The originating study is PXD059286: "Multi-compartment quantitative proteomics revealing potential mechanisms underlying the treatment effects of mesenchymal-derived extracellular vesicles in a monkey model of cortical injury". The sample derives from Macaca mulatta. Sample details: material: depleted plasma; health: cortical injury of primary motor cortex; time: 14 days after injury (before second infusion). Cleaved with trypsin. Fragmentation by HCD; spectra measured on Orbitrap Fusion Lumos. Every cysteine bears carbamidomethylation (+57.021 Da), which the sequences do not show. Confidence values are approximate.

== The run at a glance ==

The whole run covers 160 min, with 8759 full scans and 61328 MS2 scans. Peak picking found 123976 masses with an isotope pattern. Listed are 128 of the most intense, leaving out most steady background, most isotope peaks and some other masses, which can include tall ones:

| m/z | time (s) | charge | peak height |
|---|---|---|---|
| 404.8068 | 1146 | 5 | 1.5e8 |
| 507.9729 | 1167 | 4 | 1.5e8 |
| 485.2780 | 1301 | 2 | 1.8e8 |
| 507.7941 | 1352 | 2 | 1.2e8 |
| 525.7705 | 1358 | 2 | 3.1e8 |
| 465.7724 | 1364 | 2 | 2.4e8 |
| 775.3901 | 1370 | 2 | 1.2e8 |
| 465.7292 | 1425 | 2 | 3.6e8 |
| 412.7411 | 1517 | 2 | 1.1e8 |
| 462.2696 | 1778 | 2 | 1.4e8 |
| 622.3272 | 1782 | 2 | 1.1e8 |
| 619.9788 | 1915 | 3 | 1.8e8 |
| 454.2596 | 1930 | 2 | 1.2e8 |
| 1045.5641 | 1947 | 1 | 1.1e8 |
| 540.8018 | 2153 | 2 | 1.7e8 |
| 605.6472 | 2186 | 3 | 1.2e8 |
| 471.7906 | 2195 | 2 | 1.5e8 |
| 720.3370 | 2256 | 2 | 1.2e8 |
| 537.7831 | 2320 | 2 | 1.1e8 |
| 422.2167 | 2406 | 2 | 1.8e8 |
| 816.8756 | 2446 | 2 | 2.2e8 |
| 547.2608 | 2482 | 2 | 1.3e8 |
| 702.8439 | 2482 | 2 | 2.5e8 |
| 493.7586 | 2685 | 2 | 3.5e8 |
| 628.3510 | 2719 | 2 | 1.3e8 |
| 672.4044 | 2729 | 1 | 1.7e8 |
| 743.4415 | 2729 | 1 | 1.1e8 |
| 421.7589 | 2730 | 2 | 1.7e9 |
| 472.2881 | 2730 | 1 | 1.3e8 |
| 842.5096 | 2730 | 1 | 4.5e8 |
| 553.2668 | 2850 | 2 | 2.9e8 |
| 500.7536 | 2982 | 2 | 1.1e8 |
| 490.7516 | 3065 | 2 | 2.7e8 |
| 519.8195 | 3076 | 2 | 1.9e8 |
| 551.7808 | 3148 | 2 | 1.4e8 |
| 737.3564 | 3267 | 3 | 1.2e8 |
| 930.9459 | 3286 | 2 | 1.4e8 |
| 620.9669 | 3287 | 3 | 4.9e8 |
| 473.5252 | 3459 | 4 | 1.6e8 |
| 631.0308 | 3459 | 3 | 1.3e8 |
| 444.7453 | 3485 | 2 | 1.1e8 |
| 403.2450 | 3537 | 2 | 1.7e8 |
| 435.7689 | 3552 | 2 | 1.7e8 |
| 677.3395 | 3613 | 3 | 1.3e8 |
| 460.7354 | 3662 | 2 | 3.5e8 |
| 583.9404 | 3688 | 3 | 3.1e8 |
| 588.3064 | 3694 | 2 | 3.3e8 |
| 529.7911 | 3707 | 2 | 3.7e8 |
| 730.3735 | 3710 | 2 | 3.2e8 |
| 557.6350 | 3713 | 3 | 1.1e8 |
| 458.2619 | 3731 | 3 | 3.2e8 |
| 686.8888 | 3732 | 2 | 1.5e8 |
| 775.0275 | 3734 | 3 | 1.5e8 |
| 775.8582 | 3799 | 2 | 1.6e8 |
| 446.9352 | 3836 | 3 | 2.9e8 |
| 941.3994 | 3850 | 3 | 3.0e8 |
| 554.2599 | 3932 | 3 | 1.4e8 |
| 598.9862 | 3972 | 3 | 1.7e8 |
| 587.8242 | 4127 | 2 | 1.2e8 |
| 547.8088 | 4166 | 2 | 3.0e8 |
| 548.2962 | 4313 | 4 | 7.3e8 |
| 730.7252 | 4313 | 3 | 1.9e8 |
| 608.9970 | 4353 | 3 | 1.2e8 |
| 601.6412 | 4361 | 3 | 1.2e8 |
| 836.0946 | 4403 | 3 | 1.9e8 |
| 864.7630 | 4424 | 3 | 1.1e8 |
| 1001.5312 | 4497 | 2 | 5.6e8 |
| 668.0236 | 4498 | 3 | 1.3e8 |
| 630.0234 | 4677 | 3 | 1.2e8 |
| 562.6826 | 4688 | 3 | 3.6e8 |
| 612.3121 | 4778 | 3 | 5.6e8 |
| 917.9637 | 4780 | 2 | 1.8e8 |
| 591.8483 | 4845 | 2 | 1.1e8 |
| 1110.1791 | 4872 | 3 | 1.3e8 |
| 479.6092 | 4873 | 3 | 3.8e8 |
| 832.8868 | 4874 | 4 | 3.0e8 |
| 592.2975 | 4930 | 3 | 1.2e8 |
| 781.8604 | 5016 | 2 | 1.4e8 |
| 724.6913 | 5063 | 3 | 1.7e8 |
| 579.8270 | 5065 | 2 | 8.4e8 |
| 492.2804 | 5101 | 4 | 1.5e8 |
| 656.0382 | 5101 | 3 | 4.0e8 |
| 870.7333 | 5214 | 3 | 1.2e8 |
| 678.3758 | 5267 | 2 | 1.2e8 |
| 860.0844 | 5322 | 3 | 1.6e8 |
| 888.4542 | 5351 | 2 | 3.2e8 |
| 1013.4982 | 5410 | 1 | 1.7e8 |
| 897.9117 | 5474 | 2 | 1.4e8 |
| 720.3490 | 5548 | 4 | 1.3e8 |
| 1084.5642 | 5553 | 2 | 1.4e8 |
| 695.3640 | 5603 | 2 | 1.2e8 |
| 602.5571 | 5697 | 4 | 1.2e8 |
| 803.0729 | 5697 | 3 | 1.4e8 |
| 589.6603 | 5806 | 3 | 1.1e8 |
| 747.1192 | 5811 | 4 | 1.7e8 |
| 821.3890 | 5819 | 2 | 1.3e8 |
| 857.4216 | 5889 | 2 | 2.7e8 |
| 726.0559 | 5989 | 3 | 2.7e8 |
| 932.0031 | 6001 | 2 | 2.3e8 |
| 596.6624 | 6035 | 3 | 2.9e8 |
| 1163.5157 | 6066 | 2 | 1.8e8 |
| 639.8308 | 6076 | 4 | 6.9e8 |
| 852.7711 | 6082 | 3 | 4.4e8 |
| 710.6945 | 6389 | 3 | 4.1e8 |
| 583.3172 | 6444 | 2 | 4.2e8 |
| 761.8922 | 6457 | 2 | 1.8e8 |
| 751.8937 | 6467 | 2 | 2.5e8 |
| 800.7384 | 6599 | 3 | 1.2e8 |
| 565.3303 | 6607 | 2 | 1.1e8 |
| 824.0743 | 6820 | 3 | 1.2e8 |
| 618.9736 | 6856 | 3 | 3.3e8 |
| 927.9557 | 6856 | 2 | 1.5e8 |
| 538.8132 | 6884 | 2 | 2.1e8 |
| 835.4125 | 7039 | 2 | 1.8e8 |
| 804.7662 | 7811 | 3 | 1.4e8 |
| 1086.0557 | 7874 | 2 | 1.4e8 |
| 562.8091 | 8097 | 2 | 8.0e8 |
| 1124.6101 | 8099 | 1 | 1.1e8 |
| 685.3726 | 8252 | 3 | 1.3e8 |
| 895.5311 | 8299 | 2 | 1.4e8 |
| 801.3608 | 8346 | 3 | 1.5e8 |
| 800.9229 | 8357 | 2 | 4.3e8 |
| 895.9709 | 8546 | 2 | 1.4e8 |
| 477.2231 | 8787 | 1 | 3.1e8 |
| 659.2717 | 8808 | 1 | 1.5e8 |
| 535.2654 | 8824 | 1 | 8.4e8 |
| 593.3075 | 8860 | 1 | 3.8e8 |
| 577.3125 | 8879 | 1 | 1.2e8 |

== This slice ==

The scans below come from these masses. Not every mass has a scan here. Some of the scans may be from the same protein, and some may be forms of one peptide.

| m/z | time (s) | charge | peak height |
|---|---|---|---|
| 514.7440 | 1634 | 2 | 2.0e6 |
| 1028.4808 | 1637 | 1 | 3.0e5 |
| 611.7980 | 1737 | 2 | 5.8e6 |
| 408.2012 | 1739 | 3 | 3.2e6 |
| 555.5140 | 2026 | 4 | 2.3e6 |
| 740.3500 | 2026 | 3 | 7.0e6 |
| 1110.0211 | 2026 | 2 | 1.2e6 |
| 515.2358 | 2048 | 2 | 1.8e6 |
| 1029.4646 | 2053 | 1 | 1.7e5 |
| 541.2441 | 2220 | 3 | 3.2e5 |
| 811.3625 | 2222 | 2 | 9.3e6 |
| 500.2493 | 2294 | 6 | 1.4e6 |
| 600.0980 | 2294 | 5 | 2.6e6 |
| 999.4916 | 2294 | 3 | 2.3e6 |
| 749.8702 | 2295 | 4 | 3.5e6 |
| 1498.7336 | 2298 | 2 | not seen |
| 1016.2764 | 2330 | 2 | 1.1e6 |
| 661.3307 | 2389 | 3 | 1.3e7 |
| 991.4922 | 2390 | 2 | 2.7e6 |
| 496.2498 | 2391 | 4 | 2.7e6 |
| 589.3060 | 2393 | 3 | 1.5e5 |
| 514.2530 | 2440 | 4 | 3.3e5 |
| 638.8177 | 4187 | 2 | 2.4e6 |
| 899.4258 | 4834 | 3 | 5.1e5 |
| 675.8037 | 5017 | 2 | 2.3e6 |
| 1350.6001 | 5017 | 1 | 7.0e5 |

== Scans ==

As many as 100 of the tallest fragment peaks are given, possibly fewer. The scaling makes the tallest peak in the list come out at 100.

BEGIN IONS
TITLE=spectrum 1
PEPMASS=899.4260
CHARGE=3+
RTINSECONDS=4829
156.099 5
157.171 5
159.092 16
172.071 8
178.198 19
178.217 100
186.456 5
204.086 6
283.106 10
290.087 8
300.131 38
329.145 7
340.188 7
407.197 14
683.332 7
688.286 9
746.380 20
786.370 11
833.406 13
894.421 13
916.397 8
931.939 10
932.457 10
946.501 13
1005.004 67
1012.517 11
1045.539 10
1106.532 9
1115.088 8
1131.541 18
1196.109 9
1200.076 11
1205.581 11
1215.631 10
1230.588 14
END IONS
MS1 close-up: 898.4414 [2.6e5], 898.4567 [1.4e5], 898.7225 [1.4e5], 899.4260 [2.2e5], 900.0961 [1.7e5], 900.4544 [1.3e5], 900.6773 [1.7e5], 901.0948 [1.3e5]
Matched peaks:
407.197: y3 +MEK
746.380: y6 +PEI
833.406: y7 +S
946.501: y8 +I
1045.539: y9 +V
1205.581: y10 +C
1005.004: y17(2+)
172.071: b2 +NG
300.131: b3 +Q
283.106: b3-NH3
340.188: PEI internal
159.092: immonium W
Leading candidate: NGQWSDPPKCLHACVISPEIMEK
Probability correct: 90%
Close rivals: none close
From: Complement factor H (CFH, H9H3P6)

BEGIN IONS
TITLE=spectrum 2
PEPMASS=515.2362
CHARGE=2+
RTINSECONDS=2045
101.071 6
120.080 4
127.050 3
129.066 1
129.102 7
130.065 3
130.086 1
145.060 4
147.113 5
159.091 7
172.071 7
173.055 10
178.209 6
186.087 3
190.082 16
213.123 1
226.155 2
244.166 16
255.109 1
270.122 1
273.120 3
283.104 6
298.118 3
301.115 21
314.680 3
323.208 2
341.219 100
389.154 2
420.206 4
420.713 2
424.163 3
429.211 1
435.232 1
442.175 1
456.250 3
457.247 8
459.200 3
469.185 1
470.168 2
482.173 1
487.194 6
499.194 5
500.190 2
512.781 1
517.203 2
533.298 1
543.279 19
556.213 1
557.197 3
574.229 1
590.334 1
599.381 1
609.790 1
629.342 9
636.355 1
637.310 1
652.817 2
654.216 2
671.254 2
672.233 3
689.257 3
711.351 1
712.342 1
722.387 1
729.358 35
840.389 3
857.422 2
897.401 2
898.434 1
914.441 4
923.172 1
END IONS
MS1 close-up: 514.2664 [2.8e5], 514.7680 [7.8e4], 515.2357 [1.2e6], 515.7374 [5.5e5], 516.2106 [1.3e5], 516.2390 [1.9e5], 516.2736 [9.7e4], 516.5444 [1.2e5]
Matched peaks:
147.113: y1 +K
244.166: y2 +P
341.219: y3 +P
456.250: y4 +D
543.279: y5 +S
729.358: y6 +W
857.422: y7 +Q
429.211: y7(2+)
914.441: y8 +G
173.055: b2 +N(deam)G
301.115: b3 +Q
487.194: b4 +W
574.229: b5 +S
689.257: b6 +D
129.102: y1-H2O
130.086: y1-NH3
226.155: y2-H2O
323.208: y3-H2O
711.351: y6-H2O
712.342: y6-NH3
840.389: y7-NH3
420.206: y7-H2O(2+)
897.401: y8-NH3
283.104: b3-H2O
469.185: b4-H2O
470.168: b4-NH3
556.213: b5-H2O
557.197: b5-NH3
671.254: b6-H2O
672.233: b6-NH3
145.060: a2
273.120: a3
459.200: a4
186.087: GQ internal
517.203: QWSD internal
101.071: immonium Q
159.091: immonium W
Leading candidate: N(deam)GQWSDPPK
Probability correct: 99%
Close rivals: none close
From: Complement factor H (CFH, H9H3P6)

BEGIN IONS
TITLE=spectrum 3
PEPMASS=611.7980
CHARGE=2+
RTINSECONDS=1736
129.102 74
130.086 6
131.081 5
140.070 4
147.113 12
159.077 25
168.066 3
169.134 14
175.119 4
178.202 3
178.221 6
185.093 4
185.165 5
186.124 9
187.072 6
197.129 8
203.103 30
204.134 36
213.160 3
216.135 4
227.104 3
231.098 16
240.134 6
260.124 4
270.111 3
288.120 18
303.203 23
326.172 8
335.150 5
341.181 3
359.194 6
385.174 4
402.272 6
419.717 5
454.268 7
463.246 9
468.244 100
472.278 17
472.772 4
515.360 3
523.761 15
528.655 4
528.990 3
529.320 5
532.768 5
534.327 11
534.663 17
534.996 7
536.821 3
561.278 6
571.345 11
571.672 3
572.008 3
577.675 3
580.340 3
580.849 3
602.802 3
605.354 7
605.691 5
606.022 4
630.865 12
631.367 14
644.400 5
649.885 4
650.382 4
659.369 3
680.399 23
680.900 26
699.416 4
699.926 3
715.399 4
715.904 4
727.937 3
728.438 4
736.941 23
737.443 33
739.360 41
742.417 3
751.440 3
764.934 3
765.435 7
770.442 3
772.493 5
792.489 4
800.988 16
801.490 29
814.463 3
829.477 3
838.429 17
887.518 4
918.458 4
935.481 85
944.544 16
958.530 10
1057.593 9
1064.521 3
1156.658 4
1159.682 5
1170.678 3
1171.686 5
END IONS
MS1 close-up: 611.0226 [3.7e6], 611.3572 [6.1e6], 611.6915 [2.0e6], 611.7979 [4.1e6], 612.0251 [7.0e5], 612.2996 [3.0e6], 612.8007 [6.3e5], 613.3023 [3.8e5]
Matched peaks:
175.119: y1 +R
335.150: y2 +C
463.246: y3 +K
739.360: y5 +EF
838.429: y6 +V
419.717: y6(2+)
935.481: y7 +P
468.244: y7(2+)
1064.521: y8 +E
532.768: y8(2+)
561.278: y9(2+) +G
159.077: b2 +TG
288.120: b3 +E
385.174: b4 +P
918.458: y7-NH3
523.761: y8-H2O(2+)
270.111: b3-H2O
131.081: a2
260.124: a3
602.802: p-H2O(2+)
326.172: EPV internal
Leading candidate: TGEPVEFKCR
Probability correct: 99%
Close rivals: none close
From: Complement factor H (CFH, H9H3P6)

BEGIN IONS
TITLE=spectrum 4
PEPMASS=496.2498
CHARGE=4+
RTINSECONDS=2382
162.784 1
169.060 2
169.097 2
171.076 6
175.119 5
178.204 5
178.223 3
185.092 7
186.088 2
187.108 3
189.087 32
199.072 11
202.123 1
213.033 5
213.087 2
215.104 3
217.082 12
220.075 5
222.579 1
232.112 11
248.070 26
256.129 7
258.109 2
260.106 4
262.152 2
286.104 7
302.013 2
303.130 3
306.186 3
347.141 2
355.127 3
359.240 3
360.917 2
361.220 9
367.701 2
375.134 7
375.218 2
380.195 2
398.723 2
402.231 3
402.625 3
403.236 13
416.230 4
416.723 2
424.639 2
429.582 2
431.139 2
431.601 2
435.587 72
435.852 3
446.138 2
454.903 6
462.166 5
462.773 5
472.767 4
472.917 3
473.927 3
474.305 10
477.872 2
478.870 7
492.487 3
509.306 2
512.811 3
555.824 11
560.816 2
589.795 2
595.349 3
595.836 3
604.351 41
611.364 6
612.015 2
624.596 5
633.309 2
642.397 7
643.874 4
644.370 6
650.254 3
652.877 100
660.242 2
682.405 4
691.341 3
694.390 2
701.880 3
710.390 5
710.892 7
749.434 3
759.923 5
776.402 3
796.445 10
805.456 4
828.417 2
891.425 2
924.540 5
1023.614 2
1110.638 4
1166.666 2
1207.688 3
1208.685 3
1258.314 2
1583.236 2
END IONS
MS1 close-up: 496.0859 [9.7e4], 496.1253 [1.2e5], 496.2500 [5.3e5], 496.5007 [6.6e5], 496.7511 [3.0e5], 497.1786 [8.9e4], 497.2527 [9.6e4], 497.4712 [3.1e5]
Matched peaks:
175.119: y1 +R
262.152: y2 +S
361.220: y3 +V
474.305: y4 +I
611.364: y5 +H
306.186: y5(2+)
682.405: y6 +A
796.445: y7 +N
398.723: y7(2+)
924.540: y8 +K
462.773: y8(2+)
1023.614: y9 +V
1110.638: y10 +S
555.824: y10(2+)
1207.688: y11 +P
604.351: y11(2+)
403.236: y11(3+)
652.877: y12(2+) +P
435.587: y12(3+)
710.390: y13(2+) +D
473.927: y13(3+)
759.923: y14(2+) +V
217.082: b2 +DT
595.349: y11-H2O(2+)
595.836: y11-NH3(2+)
643.874: y12-H2O(2+)
644.370: y12-NH3(2+)
701.880: y13-NH3(2+)
199.072: b2-H2O
286.104: b3-H2O
446.138: b4-H2O
189.087: a2
169.097: SV-H2O internal
185.092: PS internal
186.088: NA internal
187.108: SV internal
213.087: DP internal
215.104: VD internal
220.075: SC-CO internal
232.112: CV-CO internal
248.070: SC internal
260.106: CV internal
347.141: SCV internal
375.134: CVD internal
462.166: SCVD internal
509.306: PPSVK internal
710.892: y13(2+)+i
1208.685: y11+i
Leading candidate: DTSCVDPPSVKNAHIVSR
Probability correct: 99%
Close rivals: none close
From: Complement factor H (CFH, H9H3P6)

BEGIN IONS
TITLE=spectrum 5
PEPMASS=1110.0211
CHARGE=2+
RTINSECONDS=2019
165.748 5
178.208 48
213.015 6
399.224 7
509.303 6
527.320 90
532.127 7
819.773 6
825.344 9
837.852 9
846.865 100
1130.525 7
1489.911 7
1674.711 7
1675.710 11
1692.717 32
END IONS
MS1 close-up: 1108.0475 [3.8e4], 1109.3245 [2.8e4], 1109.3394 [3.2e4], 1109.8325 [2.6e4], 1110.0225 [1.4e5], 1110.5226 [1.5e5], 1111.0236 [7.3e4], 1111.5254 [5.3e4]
Matched peaks:
527.320: y5
1130.525: b9
1692.717: b14
846.865: b14(2+)
509.303: y5-H2O
1674.711: b14-H2O
1675.710: b14-NH3
837.852: b14-H2O(2+)
Leading candidate: WTGRPTCRDTSCVDPPSVK
Probability correct: 60%
Close rivals: none close
From: Complement factor H (CFH, H9H3P6), if the peptide is right

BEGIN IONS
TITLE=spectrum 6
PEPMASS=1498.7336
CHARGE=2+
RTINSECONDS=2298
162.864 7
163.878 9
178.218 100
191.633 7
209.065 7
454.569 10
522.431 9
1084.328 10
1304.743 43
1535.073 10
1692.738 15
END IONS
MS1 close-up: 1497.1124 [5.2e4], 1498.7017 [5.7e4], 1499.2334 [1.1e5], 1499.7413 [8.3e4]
Matched peaks:
1304.743: y12
1692.738: b14
Leading candidate: WTGRPTCRDTSCVDPPSVKNAHIVSR
Probability correct: 60%
Close rivals: none close
From: Complement factor H (CFH, H9H3P6), if the peptide is right

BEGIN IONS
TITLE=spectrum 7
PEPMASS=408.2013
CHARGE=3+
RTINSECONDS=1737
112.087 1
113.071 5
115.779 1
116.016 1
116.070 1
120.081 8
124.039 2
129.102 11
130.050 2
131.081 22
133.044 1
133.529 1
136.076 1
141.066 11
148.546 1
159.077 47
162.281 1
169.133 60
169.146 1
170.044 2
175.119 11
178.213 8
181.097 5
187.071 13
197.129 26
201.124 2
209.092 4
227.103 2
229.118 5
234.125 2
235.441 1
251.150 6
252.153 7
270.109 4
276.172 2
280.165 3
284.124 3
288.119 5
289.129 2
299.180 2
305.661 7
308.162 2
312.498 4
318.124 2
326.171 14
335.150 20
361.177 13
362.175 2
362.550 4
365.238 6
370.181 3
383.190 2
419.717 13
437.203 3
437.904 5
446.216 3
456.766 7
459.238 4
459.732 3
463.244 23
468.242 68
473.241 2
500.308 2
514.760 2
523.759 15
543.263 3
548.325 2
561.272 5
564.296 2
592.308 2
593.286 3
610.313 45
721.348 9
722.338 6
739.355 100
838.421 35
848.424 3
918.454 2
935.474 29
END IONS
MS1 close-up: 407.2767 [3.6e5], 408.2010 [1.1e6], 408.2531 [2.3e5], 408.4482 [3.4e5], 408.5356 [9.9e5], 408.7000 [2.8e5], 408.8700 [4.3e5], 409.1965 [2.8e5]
The same neutral mass as scan 3, at another charge and at about the same time. The peaks in common include that scan's y2, y3, y5, y6, y6(2+), y7, y7(2+) and y9(2+).
Matched peaks:
175.119: y1 +R
335.150: y2 +C
463.244: y3 +K
610.313: y4 +F
305.661: y4(2+)
739.355: y5 +E
370.181: y5(2+)
838.421: y6 +V
419.717: y6(2+)
935.474: y7 +P
468.242: y7(2+)
312.498: y7(3+)
561.272: y9(2+) +GE
159.077: b2 +TG
288.119: b3 +E
318.124: y2-NH3
446.216: y3-NH3
593.286: y4-NH3
721.348: y5-H2O
361.177: y5-H2O(2+)
918.454: y7-NH3
459.238: y7-H2O(2+)
459.732: y7-NH3(2+)
523.759: y8-H2O(2+)
141.066: b2-H2O
270.109: b3-H2O
131.081: a2
169.133: PV-CO internal
187.071: GE internal
197.129: PV internal
201.124: VE-CO internal
209.092: EP-H2O internal
227.103: EP internal
229.118: VE internal
276.172: FK internal
284.124: GEP internal
308.162: EPV-H2O internal
326.171: EPV internal
383.190: GEPV internal
473.241: PVEF internal
112.087: immonium R-NH3
120.081: immonium F
133.044: immonium C(cam)
Leading candidate: TGEPVEFKCR
Probability correct: 99%
Close rivals: none close
From: Complement factor H (CFH, H9H3P6)

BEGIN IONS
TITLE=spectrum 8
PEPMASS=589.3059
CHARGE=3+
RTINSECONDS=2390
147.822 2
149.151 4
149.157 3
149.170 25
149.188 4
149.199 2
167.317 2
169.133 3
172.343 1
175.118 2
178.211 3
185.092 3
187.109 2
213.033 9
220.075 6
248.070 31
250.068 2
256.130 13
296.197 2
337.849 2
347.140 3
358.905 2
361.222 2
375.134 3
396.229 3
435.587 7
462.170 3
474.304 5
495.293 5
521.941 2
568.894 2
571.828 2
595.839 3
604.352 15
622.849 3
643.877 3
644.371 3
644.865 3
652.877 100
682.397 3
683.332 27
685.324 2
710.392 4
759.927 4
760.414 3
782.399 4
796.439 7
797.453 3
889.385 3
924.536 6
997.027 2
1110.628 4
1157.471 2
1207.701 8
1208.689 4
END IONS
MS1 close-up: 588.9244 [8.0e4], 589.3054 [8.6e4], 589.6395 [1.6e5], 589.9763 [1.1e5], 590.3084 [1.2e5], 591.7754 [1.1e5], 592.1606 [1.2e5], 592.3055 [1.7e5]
Against scan 4, this peptide measures about 216.07 Da lighter. The two peak together, so the shorter may have broken off the longer in the ion source. Shared peaks include scan 4's y7, y8, y10, y11, y11(2+), y12(2+), y13(2+) and y14(2+).
Matched peaks:
175.118: y1 +R
361.222: y3 +VS
474.304: y4 +I
682.397: y6 +AH
796.439: y7 +N
924.536: y8 +K
1110.628: y10 +SV
1207.701: y11 +P
604.352: y11(2+)
652.877: y12(2+) +P
710.392: y13(2+) +D
759.927: y14(2+) +V
248.070: b2 +SC
347.140: b3 +V
462.170: b4 +D
595.839: y11-NH3(2+)
643.877: y12-H2O(2+)
644.371: y12-NH3(2+)
220.075: a2
185.092: PS internal
187.109: SV internal
375.134: CVD internal
Leading candidate: SCVDPPSVKNAHIVSR
Probability correct: 99%
Close rivals: none close
From: Complement factor H (CFH, H9H3P6)

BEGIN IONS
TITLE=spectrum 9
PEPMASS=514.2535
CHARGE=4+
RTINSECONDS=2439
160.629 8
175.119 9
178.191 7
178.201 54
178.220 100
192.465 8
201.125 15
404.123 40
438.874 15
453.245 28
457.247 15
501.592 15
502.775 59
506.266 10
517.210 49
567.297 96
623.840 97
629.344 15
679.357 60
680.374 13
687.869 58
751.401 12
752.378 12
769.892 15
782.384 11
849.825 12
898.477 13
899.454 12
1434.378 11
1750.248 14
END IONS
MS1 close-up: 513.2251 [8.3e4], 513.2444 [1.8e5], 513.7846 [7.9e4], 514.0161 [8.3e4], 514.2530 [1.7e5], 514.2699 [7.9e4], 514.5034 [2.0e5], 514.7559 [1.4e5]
Matched peaks:
175.119: y1 +R
502.775: y8(2+)
567.297: y9(2+) +E
623.840: y10(2+) +L
687.869: y11(2+) +Q
404.123: b3 +CQD
517.210: b4 +L
679.357: y11-NH3(2+)
Leading candidate: CQDLYQLEGNKRITCR
Probability correct: 90%
Close rivals: none close
From: Complement factor H (CFH, H9H3P6)

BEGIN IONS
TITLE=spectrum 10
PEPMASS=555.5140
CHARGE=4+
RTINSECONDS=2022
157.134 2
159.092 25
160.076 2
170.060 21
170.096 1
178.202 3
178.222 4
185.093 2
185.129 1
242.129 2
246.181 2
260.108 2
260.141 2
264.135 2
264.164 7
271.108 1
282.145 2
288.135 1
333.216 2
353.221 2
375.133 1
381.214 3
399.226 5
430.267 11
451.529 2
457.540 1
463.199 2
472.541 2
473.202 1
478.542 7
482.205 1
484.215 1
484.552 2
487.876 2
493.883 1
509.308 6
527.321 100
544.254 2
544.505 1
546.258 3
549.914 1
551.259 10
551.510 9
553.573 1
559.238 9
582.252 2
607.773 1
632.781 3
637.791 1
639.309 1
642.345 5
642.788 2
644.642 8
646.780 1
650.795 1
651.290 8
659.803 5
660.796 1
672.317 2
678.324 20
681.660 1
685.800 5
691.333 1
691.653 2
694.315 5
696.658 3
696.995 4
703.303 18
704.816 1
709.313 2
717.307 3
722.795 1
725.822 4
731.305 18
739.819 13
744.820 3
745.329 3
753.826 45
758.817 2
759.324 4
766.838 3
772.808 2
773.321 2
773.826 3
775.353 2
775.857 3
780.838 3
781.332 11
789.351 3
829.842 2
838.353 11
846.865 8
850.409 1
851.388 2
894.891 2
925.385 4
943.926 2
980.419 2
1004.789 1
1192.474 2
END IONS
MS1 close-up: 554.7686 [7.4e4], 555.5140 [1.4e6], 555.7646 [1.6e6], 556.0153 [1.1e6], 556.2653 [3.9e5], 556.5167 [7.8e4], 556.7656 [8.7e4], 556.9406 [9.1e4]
Matched peaks:
246.181: y2 +VK
333.216: y3 +S
430.267: y4 +P
527.321: y5 +P
264.164: y5(2+)
642.345: y6 +D
644.642: y17(3+)
678.324: y18(3+) +T
288.135: b2 +WT
659.803: b11(2+)
739.819: b12(2+) +C
789.351: b13(2+) +V
846.865: b14(2+) +D
943.926: b16(2+) +PP
691.653: b18(3+) +SV
509.308: y5-H2O
672.317: y12-NH3(2+)
851.388: y15-NH3(2+)
242.129: b4-H2O(2+)
607.773: b10-NH3(2+)
650.795: b11-H2O(2+)
651.290: b11-NH3(2+)
731.305: b12-NH3(2+)
780.838: b13-NH3(2+)
838.353: b14-NH3(2+)
260.141: a2
551.259: p-NH3(4+)
185.093: PS internal
260.108: CV internal
264.135: PPS-H2O internal
282.145: PPS internal
375.133: CVD internal
381.214: PPSV internal
159.092: immonium W
551.510: p-NH3(4+)+i
Leading candidate: WTGRPTCRDTSCVDPPSVK
Probability correct: 99%
Close rivals: none close
From: Complement factor H (CFH, H9H3P6)

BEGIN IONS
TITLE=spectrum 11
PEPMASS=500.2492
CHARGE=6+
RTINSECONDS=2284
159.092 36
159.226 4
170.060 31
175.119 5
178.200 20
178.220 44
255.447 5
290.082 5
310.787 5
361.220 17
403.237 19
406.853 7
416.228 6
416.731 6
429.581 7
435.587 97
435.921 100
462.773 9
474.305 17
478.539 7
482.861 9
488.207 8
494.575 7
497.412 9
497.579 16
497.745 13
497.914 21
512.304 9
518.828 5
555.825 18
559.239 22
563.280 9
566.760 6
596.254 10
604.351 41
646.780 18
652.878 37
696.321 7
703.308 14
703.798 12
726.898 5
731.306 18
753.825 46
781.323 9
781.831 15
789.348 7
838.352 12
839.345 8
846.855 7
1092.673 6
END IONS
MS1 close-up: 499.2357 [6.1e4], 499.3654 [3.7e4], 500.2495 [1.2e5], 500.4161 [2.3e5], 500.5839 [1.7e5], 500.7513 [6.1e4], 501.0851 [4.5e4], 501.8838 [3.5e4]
Against scan 4, this peptide measures about 1014.48 Da heavier. The peaks in common include scan 4's y3, y4, y8(2+), y10(2+), y11(2+), y11(3+), y12(2+) and y12(3+).
Matched peaks:
175.119: y1 +R
361.220: y3 +VS
474.305: y4 +I
462.773: y8(2+)
512.304: y9(2+) +V
555.825: y10(2+) +S
604.351: y11(2+) +P
403.237: y11(3+)
652.878: y12(2+) +P
435.587: y12(3+)
789.348: b13(2+)
731.306: b12-NH3(2+)
838.352: b14-NH3(2+)
497.412: p-NH3(6+)
159.092: immonium W
435.921: y12(3+)+i
497.579: p-NH3(6+)+i
497.745: p-NH3(6+)+2i
497.914: p-NH3(6+)+3i
Leading candidate: WTGRPTCRDTSCVDPPSVKNAHIVSR
Probability correct: 90%
Close rivals: none close
From: Complement factor H (CFH, H9H3P6)

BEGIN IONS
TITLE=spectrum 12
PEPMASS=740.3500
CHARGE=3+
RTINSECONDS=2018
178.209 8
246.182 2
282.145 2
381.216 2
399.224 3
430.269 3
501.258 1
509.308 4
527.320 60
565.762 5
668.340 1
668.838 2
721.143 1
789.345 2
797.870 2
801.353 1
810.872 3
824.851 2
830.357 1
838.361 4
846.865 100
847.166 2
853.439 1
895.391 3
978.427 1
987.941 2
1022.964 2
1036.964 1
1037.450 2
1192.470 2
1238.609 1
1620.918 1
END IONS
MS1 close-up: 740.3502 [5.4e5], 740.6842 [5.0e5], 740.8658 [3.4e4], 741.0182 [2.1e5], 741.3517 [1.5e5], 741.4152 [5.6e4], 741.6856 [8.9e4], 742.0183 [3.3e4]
Same neutral mass as scan 10, in a different charge state and at about the same time. Recurring here: scan 10's b13(2+), b14(2+), y2, y4 and y5.
Matched peaks:
246.182: y2 +VK
430.269: y4 +PS
527.320: y5 +P
501.258: b4
565.762: b9(2+)
789.345: b13(2+)
846.865: b14(2+) +D
895.391: b15(2+) +P
1036.964: b18(2+) +PSV
509.308: y5-H2O
838.361: b14-NH3(2+)
978.427: b17-H2O(2+)
282.145: PPS internal
381.216: PPSV internal
Leading candidate: WTGRPTCRDTSCVDPPSVK
Probability correct: 90%
Close rivals: none close
From: Complement factor H (CFH, H9H3P6)

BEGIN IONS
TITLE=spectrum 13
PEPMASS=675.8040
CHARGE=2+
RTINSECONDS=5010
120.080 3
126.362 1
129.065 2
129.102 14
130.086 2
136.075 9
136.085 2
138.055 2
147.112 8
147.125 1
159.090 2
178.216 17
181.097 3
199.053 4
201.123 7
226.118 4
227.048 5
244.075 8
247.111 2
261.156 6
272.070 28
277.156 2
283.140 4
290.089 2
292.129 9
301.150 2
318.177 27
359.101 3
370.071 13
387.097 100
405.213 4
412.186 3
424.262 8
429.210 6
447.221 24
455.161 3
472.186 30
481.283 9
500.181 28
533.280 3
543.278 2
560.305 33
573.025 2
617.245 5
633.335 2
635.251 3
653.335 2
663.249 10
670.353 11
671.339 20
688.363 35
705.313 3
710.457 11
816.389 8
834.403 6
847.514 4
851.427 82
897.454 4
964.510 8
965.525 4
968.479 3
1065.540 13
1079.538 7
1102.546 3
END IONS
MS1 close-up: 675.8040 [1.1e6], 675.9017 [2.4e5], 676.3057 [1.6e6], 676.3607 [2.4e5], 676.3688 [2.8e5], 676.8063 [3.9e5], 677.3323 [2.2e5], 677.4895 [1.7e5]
Matched peaks:
147.112: y1 +K
261.156: y2 +N
318.177: y3 +G
447.221: y4 +E
560.305: y5 +L
688.363: y6 +Q
851.427: y7 +Y
964.510: y8 +L
1079.538: y9 +D
272.070: b2 +CQ(-nh3)
387.097: b3 +D
500.181: b4 +L
663.249: b5 +Y
129.102: y1-H2O
130.086: y1-NH3
301.150: y3-NH3
429.210: y4-H2O
543.278: y5-NH3
670.353: y6-H2O
671.339: y6-NH3
834.403: y7-NH3
370.071: b3-NH3
244.075: a2
359.101: a3
472.186: a4
635.251: a5
277.156: LY internal
292.129: YQ internal
405.213: LYQ internal
136.075: immonium Y
Leading candidate: CQ(-nh3)DLYQLEGNK
Probability correct: 90%
Close rivals: none close
From: Complement factor H (CFH, H9H3P6)

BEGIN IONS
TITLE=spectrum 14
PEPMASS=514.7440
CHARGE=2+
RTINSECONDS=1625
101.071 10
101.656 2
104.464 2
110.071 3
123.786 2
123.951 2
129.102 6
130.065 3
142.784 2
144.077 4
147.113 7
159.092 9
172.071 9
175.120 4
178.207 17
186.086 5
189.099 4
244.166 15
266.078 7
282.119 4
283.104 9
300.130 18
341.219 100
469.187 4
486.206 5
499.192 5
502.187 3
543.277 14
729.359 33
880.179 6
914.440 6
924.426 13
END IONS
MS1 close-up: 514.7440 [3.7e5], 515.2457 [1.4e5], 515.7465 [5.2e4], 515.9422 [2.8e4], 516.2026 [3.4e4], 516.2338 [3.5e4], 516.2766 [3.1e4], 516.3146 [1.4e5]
Compared with scan 2, the neutral mass is about 0.98 Da lighter. Recurring here: that scan's y1, y2, y3, y5, y6 and y8. Shifted by that mass: scan 2's b2 to 172.071, b3 to 300.130, b4 to 486.206.
Matched peaks:
147.113: y1 +K
244.166: y2 +P
341.219: y3 +P
543.277: y5 +SD
729.359: y6 +W
914.440: y8 +GQ
172.071: b2 +NG
300.130: b3 +Q
486.206: b4 +W
129.102: y1-H2O
282.119: b3-H2O
283.104: b3-NH3
469.187: b4-NH3
144.077: a2
186.086: GQ internal
101.071: immonium Q
159.092: immonium W
Leading candidate: NGQWSDPPK
Probability correct: 99%
Close rivals: none close
From: Complement factor H (CFH, H9H3P6)

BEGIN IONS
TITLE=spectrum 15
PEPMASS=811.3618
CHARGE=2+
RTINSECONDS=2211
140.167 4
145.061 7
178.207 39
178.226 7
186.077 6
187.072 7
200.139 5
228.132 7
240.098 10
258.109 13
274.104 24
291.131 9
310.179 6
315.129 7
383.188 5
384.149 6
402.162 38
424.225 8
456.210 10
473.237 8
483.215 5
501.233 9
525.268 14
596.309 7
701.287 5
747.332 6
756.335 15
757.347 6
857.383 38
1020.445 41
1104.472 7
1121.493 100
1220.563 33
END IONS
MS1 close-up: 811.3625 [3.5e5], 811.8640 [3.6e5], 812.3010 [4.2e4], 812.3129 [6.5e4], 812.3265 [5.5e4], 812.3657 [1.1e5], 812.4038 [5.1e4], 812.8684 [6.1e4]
Matched peaks:
310.179: y2 +YK
424.225: y3 +N
525.268: y4 +T
596.309: y5 +A
756.335: y6 +C
857.383: y7 +T
1020.445: y8 +Y
1121.493: y9 +T
1220.563: y10 +V
145.061: b2 +SG
274.104: b3 +E
402.162: b4 +Q
501.233: b5 +V
1104.472: y9-NH3
384.149: b4-H2O
483.215: b5-H2O
747.332: b7-H2O
473.237: a5
187.072: GE internal
240.098: EQ-H2O internal
258.109: EQ internal
315.129: GEQ internal
Leading candidate: SGEQVTYTCATNYK
Probability correct: 99%
Close rivals: none close
From: Complement factor H (CFH, H9H3P6)

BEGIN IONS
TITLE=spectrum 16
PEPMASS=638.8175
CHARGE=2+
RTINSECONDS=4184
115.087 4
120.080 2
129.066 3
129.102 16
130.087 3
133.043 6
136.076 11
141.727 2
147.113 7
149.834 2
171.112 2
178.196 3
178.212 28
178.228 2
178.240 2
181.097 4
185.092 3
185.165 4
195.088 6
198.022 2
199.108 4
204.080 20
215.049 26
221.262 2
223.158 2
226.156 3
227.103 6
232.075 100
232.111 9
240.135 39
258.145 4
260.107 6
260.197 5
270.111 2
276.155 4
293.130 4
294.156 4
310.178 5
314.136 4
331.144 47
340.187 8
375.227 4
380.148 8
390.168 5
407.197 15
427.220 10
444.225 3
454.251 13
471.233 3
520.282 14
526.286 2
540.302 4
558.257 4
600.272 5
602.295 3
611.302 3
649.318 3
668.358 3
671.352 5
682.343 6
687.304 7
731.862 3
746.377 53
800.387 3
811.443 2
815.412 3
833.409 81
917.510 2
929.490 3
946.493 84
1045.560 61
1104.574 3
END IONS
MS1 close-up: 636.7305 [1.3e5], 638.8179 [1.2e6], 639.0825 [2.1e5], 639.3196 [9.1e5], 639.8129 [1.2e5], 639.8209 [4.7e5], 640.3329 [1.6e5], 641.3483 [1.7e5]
Compared with scan 1, the neutral mass is about 1419.64 Da lighter. Shared peaks include scan 1's y3, y6, y7, y8 and y9.
Matched peaks:
147.113: y1 +K
276.155: y2 +E
407.197: y3 +M
520.282: y4 +I
649.318: y5 +E
746.377: y6 +P
833.409: y7 +S
946.493: y8 +I
1045.560: y9 +V
232.075: b2 +AC
331.144: b3 +V
444.225: b4 +I
129.102: y1-H2O
130.087: y1-NH3
258.145: y2-H2O
390.168: y3-NH3
204.080: a2
185.092: SP internal
199.108: PE-CO internal
227.103: PE internal
232.111: CV-CO internal
260.107: CV internal
314.136: SPE internal
340.187: PEI internal
427.220: ISPE internal
600.272: PEIME internal
133.043: immonium C(cam)
Leading candidate: ACVISPEIMEK
Probability correct: 99%
Close rivals: none close
From: Complement factor H (CFH, H9H3P6)

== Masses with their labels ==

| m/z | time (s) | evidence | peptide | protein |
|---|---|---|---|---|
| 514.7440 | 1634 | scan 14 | NGQWSDPPK | CFH |
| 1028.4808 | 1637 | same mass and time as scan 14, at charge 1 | NGQWSDPPK | CFH |
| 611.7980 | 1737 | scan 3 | TGEPVEFKCR | CFH |
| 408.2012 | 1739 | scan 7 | TGEPVEFKCR | CFH |
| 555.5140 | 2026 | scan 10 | WTGRPTCRDTSCVDPPSVK | CFH |
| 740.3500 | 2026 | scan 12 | WTGRPTCRDTSCVDPPSVK | CFH |
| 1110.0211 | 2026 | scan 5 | WTGRPTCRDTSCVDPPSVK (uncertain) | CFH, if the peptide is right |
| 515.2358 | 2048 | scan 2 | N(deam)GQWSDPPK | CFH |
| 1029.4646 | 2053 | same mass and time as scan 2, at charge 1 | N(deam)GQWSDPPK | CFH |
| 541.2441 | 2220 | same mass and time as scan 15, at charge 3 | SGEQVTYTCATNYK | CFH |
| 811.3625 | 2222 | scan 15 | SGEQVTYTCATNYK | CFH |
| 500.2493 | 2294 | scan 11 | WTGRPTCRDTSCVDPPSVKNAHIVSR | CFH |
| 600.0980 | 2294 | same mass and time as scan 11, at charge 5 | WTGRPTCRDTSCVDPPSVKNAHIVSR | CFH |
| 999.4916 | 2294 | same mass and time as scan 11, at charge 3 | WTGRPTCRDTSCVDPPSVKNAHIVSR | CFH |
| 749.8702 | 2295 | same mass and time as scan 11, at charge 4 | WTGRPTCRDTSCVDPPSVKNAHIVSR | CFH |
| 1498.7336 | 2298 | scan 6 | WTGRPTCRDTSCVDPPSVKNAHIVSR (uncertain) | CFH, if the peptide is right |
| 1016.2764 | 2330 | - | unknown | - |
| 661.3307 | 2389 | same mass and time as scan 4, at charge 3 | DTSCVDPPSVKNAHIVSR | CFH |
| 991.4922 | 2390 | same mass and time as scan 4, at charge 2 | DTSCVDPPSVKNAHIVSR | CFH |
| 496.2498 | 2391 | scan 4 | DTSCVDPPSVKNAHIVSR | CFH |
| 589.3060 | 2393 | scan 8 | SCVDPPSVKNAHIVSR | CFH |
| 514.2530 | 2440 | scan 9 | CQDLYQLEGNKRITCR | CFH |
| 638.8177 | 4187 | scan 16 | ACVISPEIMEK | CFH |
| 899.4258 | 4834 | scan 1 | NGQWSDPPKCLHACVISPEIMEK | CFH |
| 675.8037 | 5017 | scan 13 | CQ(-nh3)DLYQLEGNK | CFH |
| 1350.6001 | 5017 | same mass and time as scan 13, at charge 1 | CQ(-nh3)DLYQLEGNK | CFH |

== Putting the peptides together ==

- Scans 1, 2, 3, 4, 7, 8, 9, 10, 11, 12, 13, 14, 15 and 16: 11 peptides of Complement factor H (CFH, H9H3P6). These scans cover residues 1010-1023, 1037-1062, 1138-1176 and 1193-1202 of its 1235 residues. Scans 5 and 6 may belong here too.